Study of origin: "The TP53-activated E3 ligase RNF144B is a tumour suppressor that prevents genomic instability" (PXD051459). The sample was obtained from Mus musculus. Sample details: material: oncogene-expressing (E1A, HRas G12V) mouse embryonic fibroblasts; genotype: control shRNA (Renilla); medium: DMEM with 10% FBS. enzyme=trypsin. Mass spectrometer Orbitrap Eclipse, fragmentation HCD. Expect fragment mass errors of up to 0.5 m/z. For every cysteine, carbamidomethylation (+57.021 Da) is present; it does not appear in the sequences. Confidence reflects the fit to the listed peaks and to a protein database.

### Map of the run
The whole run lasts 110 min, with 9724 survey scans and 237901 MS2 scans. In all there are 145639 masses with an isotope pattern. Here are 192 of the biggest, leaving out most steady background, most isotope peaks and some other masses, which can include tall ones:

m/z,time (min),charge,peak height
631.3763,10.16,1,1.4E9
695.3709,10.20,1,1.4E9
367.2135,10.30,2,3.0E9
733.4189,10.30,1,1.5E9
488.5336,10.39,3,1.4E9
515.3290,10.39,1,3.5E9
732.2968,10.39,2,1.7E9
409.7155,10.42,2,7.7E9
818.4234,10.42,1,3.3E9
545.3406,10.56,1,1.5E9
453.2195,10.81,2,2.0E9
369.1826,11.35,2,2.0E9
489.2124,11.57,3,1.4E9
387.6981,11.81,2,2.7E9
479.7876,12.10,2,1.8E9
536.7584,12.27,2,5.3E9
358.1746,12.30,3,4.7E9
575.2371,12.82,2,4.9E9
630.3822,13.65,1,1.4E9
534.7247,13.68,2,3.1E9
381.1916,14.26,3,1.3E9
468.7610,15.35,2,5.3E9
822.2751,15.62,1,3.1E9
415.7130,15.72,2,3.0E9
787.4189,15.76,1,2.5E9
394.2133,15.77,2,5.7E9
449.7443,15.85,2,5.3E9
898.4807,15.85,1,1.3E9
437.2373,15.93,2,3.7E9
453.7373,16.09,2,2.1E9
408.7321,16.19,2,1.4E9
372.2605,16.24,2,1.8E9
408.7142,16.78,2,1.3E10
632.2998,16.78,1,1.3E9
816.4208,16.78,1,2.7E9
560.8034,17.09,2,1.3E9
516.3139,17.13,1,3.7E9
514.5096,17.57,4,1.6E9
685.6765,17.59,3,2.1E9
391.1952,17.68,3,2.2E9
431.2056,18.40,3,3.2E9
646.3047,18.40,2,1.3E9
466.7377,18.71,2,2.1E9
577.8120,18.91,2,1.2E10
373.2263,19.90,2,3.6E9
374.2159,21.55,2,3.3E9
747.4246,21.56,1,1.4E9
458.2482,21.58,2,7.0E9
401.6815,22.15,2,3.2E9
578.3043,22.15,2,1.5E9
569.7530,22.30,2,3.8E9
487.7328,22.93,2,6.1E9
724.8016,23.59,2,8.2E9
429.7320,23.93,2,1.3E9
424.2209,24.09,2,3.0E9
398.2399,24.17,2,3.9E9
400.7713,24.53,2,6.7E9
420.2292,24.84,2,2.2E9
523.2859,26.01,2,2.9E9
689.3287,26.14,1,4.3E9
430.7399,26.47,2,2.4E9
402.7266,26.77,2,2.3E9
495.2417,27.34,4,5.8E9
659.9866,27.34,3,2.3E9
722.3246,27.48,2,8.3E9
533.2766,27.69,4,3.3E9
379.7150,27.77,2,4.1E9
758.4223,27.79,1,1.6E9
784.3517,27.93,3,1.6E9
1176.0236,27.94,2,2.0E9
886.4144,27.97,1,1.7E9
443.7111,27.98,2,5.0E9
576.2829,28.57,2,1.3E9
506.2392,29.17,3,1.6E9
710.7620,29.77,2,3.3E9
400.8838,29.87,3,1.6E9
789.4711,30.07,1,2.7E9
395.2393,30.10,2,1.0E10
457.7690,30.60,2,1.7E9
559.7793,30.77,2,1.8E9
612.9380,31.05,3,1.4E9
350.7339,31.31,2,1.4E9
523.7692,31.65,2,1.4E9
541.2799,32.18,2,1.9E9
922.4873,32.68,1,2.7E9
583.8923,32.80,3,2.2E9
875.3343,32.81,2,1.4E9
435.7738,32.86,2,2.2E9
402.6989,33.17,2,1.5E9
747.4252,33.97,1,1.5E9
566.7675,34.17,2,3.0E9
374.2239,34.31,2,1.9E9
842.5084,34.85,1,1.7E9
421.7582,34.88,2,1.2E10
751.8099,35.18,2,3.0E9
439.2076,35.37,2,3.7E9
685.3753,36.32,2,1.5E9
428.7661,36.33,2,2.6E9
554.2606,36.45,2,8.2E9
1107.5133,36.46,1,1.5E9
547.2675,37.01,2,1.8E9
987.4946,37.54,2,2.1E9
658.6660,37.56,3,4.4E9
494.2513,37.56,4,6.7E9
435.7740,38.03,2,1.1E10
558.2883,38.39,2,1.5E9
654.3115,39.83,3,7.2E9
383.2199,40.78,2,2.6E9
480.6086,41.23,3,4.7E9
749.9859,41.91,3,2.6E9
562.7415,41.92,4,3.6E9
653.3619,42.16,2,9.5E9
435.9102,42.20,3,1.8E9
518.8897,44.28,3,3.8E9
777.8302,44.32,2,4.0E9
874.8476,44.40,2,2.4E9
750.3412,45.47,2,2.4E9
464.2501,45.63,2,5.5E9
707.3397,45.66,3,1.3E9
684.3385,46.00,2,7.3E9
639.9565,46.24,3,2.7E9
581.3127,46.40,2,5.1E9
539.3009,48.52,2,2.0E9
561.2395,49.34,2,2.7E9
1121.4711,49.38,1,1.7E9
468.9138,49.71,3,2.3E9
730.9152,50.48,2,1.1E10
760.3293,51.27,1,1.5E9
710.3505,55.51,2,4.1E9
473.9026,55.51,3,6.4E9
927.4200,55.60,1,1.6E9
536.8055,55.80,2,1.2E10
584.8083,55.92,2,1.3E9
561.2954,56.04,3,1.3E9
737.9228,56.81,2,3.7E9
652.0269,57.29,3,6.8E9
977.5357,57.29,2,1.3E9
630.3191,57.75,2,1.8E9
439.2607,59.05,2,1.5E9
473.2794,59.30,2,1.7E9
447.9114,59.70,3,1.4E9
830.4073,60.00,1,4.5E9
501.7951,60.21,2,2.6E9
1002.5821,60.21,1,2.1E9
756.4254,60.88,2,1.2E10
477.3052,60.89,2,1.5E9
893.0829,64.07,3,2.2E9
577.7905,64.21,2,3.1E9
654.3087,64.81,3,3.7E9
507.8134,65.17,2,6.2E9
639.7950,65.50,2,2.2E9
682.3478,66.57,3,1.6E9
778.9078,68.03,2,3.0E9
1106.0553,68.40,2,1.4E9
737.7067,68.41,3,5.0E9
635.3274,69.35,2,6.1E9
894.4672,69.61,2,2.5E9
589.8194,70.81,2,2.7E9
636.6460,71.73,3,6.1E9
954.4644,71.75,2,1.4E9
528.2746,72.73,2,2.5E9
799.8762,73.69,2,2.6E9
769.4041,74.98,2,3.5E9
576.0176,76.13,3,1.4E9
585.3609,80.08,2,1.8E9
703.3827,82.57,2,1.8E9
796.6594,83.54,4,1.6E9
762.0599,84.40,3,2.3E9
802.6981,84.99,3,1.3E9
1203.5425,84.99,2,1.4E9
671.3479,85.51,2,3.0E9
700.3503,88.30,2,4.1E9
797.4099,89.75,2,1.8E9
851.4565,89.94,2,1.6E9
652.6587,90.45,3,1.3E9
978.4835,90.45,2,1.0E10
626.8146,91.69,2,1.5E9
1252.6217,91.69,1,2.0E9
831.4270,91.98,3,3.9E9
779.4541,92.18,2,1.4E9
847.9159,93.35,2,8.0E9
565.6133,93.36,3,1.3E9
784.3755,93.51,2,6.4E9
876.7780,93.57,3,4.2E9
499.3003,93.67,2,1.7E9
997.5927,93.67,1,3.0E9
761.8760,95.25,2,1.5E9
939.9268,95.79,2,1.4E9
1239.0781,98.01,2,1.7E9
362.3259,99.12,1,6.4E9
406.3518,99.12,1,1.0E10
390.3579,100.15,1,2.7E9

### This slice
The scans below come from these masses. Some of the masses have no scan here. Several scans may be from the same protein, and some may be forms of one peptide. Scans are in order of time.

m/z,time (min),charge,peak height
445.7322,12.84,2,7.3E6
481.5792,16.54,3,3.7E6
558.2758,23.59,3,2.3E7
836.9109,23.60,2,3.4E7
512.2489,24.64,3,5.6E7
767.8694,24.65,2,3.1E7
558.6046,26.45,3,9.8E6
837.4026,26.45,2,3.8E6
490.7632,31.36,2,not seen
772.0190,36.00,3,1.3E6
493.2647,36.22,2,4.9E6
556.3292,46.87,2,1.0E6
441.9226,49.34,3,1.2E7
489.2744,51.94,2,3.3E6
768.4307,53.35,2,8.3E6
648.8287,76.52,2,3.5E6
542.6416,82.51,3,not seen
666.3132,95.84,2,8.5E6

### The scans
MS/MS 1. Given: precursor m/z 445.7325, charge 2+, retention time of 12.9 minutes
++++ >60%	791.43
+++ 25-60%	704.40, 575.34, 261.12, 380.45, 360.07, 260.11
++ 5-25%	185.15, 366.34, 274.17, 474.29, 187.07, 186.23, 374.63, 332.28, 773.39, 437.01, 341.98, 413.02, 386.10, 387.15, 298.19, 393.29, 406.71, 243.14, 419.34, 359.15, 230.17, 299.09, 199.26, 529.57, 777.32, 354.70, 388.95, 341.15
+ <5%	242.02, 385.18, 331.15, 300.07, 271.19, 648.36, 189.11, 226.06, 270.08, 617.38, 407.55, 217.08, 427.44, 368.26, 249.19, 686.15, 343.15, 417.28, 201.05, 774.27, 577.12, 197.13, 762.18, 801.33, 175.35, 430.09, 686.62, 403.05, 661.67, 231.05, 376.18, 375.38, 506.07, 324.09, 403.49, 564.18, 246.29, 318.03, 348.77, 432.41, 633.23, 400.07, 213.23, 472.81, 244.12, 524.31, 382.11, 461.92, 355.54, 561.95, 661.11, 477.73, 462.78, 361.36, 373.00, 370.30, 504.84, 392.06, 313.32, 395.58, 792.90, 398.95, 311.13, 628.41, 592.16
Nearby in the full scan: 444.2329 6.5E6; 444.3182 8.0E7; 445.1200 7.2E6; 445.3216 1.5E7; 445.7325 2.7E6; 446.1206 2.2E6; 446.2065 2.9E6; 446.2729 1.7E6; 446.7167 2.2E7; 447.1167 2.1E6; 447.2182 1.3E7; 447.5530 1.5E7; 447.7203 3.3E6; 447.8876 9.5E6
Rank 1: VSETAEVR (confident)
Protein: TATA element modulatory factor (Tmf1, B9EKI3)
Fragment matches:
y7: 791.43
y6: 704.40
y5: 575.34
y2: 274.17
y4: 474.29
b2: 187.07
y7-H2O: 773.39
prec-H2O++: 437.01
b3-H2O: 298.19
b6: 617.38
b4: 417.28
y7-H2O isotope: 774.27

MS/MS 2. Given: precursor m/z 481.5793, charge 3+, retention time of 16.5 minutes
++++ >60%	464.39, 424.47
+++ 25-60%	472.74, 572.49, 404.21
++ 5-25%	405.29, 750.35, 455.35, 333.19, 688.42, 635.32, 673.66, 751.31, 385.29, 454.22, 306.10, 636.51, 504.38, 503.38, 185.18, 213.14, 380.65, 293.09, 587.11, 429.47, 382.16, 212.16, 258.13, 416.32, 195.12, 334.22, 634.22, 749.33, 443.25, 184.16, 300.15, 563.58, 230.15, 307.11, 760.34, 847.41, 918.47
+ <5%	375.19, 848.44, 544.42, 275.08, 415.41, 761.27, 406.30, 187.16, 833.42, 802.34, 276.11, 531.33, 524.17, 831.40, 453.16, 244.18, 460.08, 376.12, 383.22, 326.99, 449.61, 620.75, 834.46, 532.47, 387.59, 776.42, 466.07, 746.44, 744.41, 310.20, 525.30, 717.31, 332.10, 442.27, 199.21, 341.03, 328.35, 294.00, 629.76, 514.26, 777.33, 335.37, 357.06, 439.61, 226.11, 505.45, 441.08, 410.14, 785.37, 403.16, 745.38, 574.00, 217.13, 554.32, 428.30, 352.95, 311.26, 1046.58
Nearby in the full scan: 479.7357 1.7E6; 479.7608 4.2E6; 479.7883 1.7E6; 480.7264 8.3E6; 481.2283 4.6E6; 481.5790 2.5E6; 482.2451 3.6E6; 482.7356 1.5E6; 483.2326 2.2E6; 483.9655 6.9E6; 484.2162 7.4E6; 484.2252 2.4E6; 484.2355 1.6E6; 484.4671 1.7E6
Rank 1: PSDPGASSAEQLRK (fairly confident)
Protein: Protein unc-45 homolog A (Unc45a, Q99KD5)
Fragment matches:
y11++: 572.49
y13++ or y5: 673.66
b5: 454.22
b2: 185.18
b3: 300.15
y8: 918.47
y4: 544.42
y6: 744.41
y10: 1046.58

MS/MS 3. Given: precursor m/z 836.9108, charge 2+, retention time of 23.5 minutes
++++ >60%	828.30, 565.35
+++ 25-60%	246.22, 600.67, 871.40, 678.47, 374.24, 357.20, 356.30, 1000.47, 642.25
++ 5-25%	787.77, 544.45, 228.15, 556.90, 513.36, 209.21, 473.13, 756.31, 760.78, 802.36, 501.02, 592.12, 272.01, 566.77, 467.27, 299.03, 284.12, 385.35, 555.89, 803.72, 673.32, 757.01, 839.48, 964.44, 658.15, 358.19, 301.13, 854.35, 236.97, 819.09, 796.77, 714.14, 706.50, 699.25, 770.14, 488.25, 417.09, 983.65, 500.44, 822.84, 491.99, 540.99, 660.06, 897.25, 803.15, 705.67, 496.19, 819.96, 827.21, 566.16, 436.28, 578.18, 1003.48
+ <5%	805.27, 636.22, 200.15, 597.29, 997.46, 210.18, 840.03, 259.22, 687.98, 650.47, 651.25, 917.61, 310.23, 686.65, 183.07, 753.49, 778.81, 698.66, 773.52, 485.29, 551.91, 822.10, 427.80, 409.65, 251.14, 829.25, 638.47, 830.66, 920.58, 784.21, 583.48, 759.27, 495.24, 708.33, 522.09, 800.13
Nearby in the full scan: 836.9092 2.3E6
Rank 1: RDIQENDEEAVQVK (confident)
Protein: 26S proteasome non-ATPase regulatory subunit 11 (Psmd11, Q8BG32)
Fragment matches:
prec-H2O++: 828.30
b9++: 565.35
y2: 246.22
b10++: 600.67
b7: 871.40
y3: 374.24
a3: 357.20
y3-H2O: 356.30
b8: 1000.47
b5: 642.25
y5: 544.45
y2-H2O: 228.15
b4: 513.36
y4: 473.13
b6: 756.31
y7: 802.36
b8++: 501.02
b2: 272.01
b3: 385.35
y6: 673.32
b7-NH3: 854.35
b4-NH3: 496.19
a4: 485.29
b4-H2O: 495.24

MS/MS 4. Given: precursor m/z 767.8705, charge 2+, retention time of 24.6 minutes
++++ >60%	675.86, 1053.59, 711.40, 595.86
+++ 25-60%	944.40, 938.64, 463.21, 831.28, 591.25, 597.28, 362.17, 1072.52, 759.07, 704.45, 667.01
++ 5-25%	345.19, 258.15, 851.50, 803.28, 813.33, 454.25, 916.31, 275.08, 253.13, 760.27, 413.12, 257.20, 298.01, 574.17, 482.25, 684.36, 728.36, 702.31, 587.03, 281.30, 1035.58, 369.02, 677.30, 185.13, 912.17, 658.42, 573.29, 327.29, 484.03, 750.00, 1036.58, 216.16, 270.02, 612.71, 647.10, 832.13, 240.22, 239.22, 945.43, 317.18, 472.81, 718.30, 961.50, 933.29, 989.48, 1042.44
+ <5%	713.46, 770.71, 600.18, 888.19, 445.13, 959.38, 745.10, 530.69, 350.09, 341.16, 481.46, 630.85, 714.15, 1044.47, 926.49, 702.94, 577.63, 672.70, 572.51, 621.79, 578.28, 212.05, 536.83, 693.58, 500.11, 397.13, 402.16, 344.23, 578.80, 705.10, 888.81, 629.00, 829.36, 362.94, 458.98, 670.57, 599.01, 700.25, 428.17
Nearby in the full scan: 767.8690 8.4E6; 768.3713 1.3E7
Rank 1: IACHDSFIQTSQK (confident)
Protein: Protein S100-A11 (S100a11, P50543)
Fragment matches:
y11++: 675.86
y9: 1053.59
y12++: 711.40
y10++: 595.86
b8: 944.40
y8: 938.64
y4: 463.21
b7: 831.28
y5: 591.25
b5: 597.28
y3: 362.17
b9: 1072.52
prec-H2O++: 759.07
y6: 704.45
y11-H2O++: 667.01
b3: 345.19
y2-NH3: 258.15
y7: 851.50
b7-H2O: 813.33
a4: 454.25
y2: 275.08
y2-H2O: 257.20
y5-NH3: 574.17
b4: 482.25
b6: 684.36
y9-H2O: 1035.58
b2: 185.13
y5-H2O: 573.29
b3-H2O: 327.29
b7 isotope: 832.13
b8 isotope: 945.43
a3: 317.18
b8-H2O: 926.49

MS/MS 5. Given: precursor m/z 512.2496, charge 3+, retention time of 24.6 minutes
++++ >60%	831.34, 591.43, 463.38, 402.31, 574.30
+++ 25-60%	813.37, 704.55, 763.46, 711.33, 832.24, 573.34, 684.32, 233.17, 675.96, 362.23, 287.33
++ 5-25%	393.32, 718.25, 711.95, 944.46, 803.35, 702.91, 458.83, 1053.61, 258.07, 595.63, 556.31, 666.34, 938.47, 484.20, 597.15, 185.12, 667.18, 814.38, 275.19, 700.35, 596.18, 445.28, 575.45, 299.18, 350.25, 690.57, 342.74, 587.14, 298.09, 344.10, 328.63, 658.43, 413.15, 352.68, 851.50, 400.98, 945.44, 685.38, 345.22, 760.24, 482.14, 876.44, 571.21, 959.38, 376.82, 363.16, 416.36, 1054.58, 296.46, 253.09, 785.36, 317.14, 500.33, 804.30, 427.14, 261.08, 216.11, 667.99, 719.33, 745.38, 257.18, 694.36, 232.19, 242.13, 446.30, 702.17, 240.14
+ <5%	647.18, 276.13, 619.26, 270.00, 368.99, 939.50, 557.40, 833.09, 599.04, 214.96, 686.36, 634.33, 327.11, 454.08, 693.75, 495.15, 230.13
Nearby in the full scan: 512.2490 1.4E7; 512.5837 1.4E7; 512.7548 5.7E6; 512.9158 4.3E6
Same neutral mass as scan 4, at another charge and at about the same time. The peaks in common include scan 4's y5, y6, y7, y8, y9, y10++, y11++ and y12++.
Rank 1: IACHDSFIQTSQK (confident)
Protein: Protein S100-A11 (S100a11, P50543)
Fragment matches:
b7: 831.34
y5: 591.43
y4: 463.38
y5-NH3: 574.30
b7-H2O: 813.37
y6: 704.55
y12++: 711.33
b7 isotope: 832.24
y5-H2O: 573.34
b6: 684.32
y11++: 675.96
y3: 362.23
b8: 944.46
y9: 1053.61
b6-H2O: 666.34
y8: 938.47
b2: 185.12
b7-H2O isotope: 814.38
y2: 275.19
y10++: 596.18
y4-H2O: 445.28
y5-NH3 isotope: 575.45
b5++: 299.18
b6++: 342.74
y6++: 352.68
y7: 851.50
b8 isotope: 945.44
b6 isotope: 685.38
y3 isotope: 363.16
b7++: 416.36
y2-H2O: 257.18
y8 isotope: 939.50

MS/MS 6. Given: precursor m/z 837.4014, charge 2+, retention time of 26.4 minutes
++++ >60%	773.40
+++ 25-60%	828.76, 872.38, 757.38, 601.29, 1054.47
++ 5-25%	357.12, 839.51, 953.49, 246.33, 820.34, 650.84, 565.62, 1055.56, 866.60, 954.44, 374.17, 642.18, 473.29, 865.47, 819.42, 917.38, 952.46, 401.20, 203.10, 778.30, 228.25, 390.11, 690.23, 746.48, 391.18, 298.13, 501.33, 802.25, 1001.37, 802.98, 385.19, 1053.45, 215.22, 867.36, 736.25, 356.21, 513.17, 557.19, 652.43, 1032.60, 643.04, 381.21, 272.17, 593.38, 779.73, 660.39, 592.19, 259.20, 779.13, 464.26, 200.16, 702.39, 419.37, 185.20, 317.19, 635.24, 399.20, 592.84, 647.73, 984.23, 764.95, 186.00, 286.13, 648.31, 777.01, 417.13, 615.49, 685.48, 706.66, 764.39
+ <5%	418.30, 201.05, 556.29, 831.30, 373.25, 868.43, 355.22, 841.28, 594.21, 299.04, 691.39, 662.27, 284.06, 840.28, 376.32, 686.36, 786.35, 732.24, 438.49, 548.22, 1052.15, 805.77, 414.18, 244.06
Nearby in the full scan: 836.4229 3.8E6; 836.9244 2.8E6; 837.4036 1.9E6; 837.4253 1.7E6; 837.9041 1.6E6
Relative to scan 3, this peptide measures about 0.98 Da heavier. Recurring here: that scan's b2, b3, b4, b5, y2, y3, y4 and y7.
Rank 1: RDIQEN[Deamidated]DEEAVQVK (confident)
Protein: 26S proteasome non-ATPase regulatory subunit 11 (Psmd11, Q8BG32)
Fragment matches:
prec-H2O++: 828.76
b7: 872.38
b6: 757.38
a3 or y3-NH3: 357.12
y2: 246.33
y3: 374.17
b5: 642.18
y4: 473.29
y8: 917.38
y2-H2O: 228.25
y7: 802.25
b8: 1001.37
b3: 385.19
y3-H2O: 356.21
b4: 513.17
y9: 1032.60
b5 isotope: 643.04
b2: 272.17
a2: 244.06

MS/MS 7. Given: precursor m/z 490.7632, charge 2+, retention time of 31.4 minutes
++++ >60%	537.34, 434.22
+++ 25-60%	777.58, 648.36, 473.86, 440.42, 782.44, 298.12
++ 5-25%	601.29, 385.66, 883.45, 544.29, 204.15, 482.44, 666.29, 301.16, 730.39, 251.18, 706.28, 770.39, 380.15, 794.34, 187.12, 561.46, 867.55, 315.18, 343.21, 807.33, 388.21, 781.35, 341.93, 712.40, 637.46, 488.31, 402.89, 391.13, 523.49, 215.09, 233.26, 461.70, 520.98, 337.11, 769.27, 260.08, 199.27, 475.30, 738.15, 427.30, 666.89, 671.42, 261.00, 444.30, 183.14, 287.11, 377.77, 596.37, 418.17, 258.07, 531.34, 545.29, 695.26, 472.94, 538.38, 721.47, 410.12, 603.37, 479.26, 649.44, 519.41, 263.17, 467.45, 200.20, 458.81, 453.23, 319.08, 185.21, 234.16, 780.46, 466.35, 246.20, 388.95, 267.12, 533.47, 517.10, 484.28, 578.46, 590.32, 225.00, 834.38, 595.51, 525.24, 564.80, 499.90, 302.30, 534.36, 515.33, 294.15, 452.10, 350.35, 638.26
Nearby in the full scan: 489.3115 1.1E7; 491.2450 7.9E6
Rank 1: WQEPPPVK (confident)
Protein: U4/U6 small nuclear ribonucleoprotein Prp31 (Prpf31, Q8CCF0)
Fragment matches:
y5: 537.34
y4: 440.42
b2-NH3: 298.12
y6: 666.29
y7: 794.34
b2: 315.18
y3: 343.21
b3: 444.30
a2: 287.11
y5 isotope: 538.38
y2: 246.20
b7: 834.38

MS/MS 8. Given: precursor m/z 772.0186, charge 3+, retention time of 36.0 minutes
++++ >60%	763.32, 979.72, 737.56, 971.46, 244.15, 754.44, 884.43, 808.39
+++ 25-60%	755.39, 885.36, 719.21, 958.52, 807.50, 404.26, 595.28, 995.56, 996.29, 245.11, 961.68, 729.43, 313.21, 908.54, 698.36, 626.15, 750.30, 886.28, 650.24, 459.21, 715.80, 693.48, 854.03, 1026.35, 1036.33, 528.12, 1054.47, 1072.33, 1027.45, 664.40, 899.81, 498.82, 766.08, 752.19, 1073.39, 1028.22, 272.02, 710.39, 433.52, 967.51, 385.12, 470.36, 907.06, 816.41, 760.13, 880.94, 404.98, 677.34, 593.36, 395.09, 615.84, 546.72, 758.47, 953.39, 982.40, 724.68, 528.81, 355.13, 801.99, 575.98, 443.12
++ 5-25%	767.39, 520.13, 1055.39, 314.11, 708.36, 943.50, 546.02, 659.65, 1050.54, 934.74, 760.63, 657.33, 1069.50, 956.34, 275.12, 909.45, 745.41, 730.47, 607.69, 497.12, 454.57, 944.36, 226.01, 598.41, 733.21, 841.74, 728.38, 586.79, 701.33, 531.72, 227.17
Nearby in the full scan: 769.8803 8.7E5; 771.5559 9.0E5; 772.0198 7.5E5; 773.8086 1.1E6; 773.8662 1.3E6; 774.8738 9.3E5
Rank 1: RDSAYGSFSTCSSTPDHTLPK (confident)
Protein: Protein Shroom2 (Shroom2, A2ALU4)
Fragment matches:
b18++: 979.72
b9: 971.46
y2 or a2: 244.15
b14++: 754.44
b8: 884.43
y7: 807.50
y5: 595.28
y9: 995.56
y8: 908.54
b6: 650.24
y13++: 715.80
b19++: 1036.33
prec-H2O+++: 766.08
y6: 710.39
b5: 593.36
y8 isotope: 909.45

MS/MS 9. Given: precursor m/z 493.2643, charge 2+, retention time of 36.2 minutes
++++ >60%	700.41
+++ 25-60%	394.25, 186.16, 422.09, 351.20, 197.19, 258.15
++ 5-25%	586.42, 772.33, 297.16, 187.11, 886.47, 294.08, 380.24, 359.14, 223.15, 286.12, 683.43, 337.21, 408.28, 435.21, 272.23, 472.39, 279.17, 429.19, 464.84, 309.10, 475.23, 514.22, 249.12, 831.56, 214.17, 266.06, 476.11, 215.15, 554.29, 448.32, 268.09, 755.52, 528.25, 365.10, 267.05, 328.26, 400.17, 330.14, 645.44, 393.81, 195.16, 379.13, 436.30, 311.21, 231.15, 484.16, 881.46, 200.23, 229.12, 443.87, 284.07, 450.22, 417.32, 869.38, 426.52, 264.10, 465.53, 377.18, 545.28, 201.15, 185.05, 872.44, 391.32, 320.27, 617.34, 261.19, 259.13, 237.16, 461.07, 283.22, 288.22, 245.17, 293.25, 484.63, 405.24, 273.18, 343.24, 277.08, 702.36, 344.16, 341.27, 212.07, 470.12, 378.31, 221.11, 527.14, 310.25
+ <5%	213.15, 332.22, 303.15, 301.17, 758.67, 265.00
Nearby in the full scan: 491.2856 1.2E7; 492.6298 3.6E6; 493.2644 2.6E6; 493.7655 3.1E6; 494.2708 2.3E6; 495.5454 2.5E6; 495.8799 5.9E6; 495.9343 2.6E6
Rank 1: VWNNLSPR (confident)
Protein: Ribosomal biogenesis protein LAS1L (Las1l, A2BE28)
Fragment matches:
y6: 700.41
a2: 258.15
y5: 586.42
y7: 886.47
y3: 359.14
b2: 286.12
y2: 272.23
y4: 472.39
b4: 514.22
b2-H2O: 268.09
b3: 400.17
y3-H2O: 341.27

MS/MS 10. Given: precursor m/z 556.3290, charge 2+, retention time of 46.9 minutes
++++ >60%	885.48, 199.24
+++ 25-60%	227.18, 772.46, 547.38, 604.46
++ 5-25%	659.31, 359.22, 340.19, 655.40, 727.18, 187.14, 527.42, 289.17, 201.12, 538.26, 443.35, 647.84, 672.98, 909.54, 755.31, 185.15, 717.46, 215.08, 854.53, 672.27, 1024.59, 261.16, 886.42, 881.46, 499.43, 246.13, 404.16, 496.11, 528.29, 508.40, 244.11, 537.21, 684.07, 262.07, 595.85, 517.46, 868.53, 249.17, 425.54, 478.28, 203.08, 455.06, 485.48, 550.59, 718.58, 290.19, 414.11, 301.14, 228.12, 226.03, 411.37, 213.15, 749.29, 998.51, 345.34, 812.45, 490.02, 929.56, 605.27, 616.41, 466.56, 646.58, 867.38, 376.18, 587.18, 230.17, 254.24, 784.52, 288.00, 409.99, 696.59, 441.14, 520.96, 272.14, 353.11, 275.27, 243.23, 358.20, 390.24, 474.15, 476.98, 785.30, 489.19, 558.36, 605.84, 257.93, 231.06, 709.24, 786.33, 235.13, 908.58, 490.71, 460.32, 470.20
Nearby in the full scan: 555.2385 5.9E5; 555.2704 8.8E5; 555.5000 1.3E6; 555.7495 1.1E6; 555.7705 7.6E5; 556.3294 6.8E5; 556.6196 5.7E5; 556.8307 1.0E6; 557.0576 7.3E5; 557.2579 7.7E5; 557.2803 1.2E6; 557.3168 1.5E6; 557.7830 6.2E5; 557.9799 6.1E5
Rank 1: LILLYHPDK (confident)
Protein: DnaJ homolog subfamily C member 24 (Dnajc24, Q91ZF0)
Fragment matches:
y7: 885.48
a2: 199.24
b2: 227.18
y6: 772.46
prec-H2O++: 547.38
y5: 659.31
y3: 359.22
b3: 340.19
y7++: 443.35
y7 isotope: 886.42
y4: 496.11
y2-H2O: 244.11
y4-H2O: 478.28
y8: 998.51
b5: 616.41
y7-H2O: 867.38

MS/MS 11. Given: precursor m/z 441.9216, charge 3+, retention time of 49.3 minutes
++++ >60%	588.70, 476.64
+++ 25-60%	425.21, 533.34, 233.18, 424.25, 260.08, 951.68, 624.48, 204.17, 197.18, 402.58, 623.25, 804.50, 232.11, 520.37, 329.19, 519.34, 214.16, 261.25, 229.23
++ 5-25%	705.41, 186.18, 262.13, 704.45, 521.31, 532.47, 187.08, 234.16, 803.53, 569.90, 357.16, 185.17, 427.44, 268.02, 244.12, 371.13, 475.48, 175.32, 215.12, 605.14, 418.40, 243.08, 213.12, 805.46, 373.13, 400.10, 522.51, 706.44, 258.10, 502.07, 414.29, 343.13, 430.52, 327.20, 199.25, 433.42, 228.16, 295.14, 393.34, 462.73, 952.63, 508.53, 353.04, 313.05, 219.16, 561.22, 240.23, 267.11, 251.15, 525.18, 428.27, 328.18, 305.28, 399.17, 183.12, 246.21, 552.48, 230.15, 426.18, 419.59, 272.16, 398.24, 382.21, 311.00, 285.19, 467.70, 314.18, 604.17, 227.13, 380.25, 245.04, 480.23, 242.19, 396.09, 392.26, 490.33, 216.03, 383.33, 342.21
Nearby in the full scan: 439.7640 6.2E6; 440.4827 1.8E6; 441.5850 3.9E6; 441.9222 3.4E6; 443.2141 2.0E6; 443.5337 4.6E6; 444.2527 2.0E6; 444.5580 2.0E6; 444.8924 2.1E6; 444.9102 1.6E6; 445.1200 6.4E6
Rank 1: ICPFTIAIFLK as its M+1 isotope (doubtful)
Protein: Importin-9 (Ipo9, Q91YE6), if the peptide is right
Fragment matches:
b10++: 588.70
y8++: 476.64
y2: 260.08
y3++: 204.17
b7++: 402.58
y4: 520.37
y6: 704.45
b9++: 532.47
b7: 803.53
b3: 371.13
a3: 343.13

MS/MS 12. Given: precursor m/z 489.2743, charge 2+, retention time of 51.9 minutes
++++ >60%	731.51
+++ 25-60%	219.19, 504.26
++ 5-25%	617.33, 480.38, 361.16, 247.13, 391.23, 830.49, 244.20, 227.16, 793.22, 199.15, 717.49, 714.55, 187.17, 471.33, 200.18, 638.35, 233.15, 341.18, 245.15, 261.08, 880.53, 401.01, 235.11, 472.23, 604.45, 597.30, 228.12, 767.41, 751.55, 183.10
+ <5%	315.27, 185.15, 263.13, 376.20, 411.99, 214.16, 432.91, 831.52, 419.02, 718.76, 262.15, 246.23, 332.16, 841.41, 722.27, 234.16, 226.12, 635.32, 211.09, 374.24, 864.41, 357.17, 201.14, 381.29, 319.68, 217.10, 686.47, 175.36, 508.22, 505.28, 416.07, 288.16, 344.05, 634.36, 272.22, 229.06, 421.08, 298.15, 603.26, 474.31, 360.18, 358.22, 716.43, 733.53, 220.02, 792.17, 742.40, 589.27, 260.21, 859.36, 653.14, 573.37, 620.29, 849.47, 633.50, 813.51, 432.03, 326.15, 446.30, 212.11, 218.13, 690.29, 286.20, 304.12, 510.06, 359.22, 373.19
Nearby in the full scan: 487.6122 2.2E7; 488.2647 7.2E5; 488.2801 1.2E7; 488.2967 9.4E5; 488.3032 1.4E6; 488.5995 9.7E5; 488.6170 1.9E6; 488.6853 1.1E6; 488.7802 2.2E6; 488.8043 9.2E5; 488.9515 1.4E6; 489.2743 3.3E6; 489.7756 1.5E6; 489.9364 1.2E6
Rank 1: FVNLISER (confident)
Protein: Ribosomal biogenesis protein LAS1L (Las1l, A2BE28)
Fragment matches:
y6: 731.51
a2: 219.19
y4: 504.26
y5: 617.33
prec-H2O++: 480.38
b3: 361.16
b2: 247.13
y3: 391.23
y7: 830.49
y7 isotope: 831.52
y4 isotope: 505.28
b4: 474.31
y2: 304.12
y3-H2O: 373.19

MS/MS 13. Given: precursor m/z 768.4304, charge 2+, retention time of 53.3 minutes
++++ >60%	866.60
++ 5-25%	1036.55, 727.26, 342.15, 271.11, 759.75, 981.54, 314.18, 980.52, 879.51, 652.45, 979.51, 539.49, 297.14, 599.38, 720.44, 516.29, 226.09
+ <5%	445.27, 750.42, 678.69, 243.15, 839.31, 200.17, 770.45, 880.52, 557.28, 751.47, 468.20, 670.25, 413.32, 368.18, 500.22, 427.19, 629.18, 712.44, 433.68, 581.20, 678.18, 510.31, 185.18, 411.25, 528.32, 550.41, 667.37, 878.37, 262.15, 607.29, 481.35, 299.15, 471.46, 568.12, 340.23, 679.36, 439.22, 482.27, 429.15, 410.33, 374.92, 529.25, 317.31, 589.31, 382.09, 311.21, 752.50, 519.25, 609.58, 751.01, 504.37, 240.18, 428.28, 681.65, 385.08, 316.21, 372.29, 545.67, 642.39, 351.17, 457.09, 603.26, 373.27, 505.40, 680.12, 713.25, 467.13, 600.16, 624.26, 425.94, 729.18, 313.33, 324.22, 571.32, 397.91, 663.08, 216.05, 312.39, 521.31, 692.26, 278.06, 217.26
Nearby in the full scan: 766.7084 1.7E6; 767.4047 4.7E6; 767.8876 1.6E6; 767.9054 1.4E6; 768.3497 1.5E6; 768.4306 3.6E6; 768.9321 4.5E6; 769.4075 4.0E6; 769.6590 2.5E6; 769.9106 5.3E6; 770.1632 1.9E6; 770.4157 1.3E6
Rank 1: AAAGAASGLPGPVAQGLK (confident)
Protein: Importin-9 (Ipo9, Q91YE6)
Fragment matches:
y9: 866.60
y11: 1036.55
b5: 342.15
b4: 271.11
a5: 314.18
y10: 979.51
y5: 516.29
y4: 445.27
b8: 557.28
b9: 670.25
b7: 500.22
y7: 712.44
y3-H2O: 299.15
y3: 317.31
y7 isotope: 713.25

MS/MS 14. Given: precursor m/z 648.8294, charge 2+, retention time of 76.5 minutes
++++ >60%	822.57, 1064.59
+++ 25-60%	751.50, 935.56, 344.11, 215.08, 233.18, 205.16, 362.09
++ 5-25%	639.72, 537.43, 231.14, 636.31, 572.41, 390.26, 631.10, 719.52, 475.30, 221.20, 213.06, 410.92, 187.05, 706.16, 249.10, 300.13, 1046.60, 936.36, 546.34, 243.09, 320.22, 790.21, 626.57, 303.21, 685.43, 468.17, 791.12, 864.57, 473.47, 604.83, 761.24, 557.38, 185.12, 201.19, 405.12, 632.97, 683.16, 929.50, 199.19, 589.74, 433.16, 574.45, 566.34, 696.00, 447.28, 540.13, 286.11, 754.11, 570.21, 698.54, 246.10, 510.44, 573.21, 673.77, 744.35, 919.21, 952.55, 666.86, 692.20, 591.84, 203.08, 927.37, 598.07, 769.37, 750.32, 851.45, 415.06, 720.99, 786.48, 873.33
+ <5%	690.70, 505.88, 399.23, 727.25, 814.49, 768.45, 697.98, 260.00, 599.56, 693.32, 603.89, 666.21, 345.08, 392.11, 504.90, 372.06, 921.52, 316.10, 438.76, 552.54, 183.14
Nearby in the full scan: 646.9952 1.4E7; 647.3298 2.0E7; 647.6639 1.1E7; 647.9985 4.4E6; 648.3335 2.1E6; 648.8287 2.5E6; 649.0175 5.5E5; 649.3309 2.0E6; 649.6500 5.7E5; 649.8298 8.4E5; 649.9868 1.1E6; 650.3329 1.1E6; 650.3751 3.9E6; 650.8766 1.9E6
Rank 1: MTELADVFSGVK (confident)
Protein: WASH complex subunit 5 (Washc5, Q8C2E7)
Fragment matches:
y8: 822.57
y10: 1064.59
y7: 751.50
y9: 935.56
b3-H2O: 344.11
b2-H2O: 215.08
b2: 233.18
a2: 205.16
b3: 362.09
prec-H2O++: 639.72
y5: 537.43
y6: 636.31
y4: 390.26
b4: 475.30
y10-H2O: 1046.60
b5: 546.34
y3: 303.21
a4: 447.28

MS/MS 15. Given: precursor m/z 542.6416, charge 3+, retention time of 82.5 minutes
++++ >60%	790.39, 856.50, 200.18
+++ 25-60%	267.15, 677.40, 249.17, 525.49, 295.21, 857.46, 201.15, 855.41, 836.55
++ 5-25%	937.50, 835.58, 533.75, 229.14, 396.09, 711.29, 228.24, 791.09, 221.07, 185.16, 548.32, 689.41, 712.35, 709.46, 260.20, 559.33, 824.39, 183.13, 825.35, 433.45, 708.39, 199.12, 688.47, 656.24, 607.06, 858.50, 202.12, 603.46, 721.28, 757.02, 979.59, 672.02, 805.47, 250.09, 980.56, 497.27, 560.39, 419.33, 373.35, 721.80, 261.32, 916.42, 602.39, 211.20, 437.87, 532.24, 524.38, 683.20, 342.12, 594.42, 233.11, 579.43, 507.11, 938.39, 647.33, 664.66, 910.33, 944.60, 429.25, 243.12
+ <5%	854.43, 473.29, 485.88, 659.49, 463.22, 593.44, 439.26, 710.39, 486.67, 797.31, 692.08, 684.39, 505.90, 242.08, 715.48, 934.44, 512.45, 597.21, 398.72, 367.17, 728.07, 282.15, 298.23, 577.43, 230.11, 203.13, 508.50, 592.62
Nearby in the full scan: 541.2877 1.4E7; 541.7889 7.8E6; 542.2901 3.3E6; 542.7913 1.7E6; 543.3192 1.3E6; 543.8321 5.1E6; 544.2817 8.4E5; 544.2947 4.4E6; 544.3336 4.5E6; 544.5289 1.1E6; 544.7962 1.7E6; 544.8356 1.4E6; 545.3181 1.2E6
Rank 1: ALLPLALEGTDVGQTK (fairly confident)
Protein: Protein unc-45 homolog A (Unc45a, Q99KD5)
Fragment matches:
b2: 185.16
y4: 433.45
y14++: 721.28
b10: 979.59
y8: 805.47
y5: 532.24
y10++: 524.38
b6: 579.43
y6: 647.33
y9: 934.44
b3: 298.23

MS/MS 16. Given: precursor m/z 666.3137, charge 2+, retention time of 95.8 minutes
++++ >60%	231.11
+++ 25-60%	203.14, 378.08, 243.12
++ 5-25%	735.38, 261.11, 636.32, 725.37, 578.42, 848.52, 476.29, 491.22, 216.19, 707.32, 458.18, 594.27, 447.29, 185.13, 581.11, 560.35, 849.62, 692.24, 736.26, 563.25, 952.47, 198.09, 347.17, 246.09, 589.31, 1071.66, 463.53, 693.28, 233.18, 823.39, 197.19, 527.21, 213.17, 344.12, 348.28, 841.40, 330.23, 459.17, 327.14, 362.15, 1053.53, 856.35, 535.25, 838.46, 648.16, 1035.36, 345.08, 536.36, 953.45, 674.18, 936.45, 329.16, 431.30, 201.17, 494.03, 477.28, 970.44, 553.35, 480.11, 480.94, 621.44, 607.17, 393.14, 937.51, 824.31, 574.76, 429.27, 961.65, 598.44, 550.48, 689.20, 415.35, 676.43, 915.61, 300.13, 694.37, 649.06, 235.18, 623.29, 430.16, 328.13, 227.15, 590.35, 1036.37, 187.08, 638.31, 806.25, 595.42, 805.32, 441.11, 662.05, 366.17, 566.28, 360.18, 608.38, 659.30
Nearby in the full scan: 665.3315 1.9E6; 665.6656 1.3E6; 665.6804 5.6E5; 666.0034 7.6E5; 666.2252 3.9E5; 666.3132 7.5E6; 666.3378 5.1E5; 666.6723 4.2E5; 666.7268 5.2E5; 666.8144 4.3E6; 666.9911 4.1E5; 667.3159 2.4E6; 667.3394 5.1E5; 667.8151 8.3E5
Rank 1: TEFLSFMNTEL (confident)
Protein: Protein S100-A11 (S100a11, P50543)
Fragment matches:
b2: 231.11
a2: 203.14
b3: 378.08
y2-H2O: 243.12
y2: 261.11
b6: 725.37
b5: 578.42
y4: 476.29
b4: 491.22
b6-H2O: 707.32
b5-H2O: 560.35
b8-H2O: 952.47
y5-H2O: 589.31
y7-H2O: 823.39
b2-H2O: 213.17
y7: 841.40
y3: 362.15
b9-H2O: 1053.53
b7: 856.35
b7-H2O: 838.46
y8-H2O: 936.45
b8: 970.44
b3-H2O: 360.18

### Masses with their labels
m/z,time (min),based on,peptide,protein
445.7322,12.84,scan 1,VSETAEVR,Tmf1
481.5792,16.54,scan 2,PSDPGASSAEQLRK,Unc45a
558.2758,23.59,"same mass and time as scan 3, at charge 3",RDIQENDEEAVQVK,Psmd11
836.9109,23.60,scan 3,RDIQENDEEAVQVK,Psmd11
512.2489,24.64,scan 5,IACHDSFIQTSQK,S100a11
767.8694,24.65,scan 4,IACHDSFIQTSQK,S100a11
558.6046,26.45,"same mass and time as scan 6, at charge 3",RDIQEN[Deamidated]DEEAVQVK,Psmd11
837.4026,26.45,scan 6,RDIQEN[Deamidated]DEEAVQVK,Psmd11
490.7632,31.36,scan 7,WQEPPPVK,Prpf31
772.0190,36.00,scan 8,RDSAYGSFSTCSSTPDHTLPK,Shroom2
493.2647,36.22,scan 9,VWNNLSPR,Las1l
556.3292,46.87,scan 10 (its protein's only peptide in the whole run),LILLYHPDK,Dnajc24 (rests on one peptide)
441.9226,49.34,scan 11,ICPFTIAIFLK as its M+1 isotope (only a guess),"Ipo9, if the peptide is right"
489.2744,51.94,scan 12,FVNLISER,Las1l
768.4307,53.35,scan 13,AAAGAASGLPGPVAQGLK,Ipo9
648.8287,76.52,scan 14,MTELADVFSGVK,Washc5
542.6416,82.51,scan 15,ALLPLALEGTDVGQTK,Unc45a
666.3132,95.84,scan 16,TEFLSFMNTEL,S100a11

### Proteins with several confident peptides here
- Scans 2 and 15: 2 peptides of Protein unc-45 homolog A (Unc45a, Q99KD5). These scans cover residues 13-26 and 692-707 of its 944 residues.
- Scans 4, 5 and 16: 2 peptides of Protein S100-A11 (S100a11, P50543). These scans cover residues 32-42 and 84-96 of its 98 residues.
- Scans 9 and 12: 2 peptides of Ribosomal biogenesis protein LAS1L (Las1l, A2BE28). These scans cover residues 107-114 and 280-287 of its 776 residues.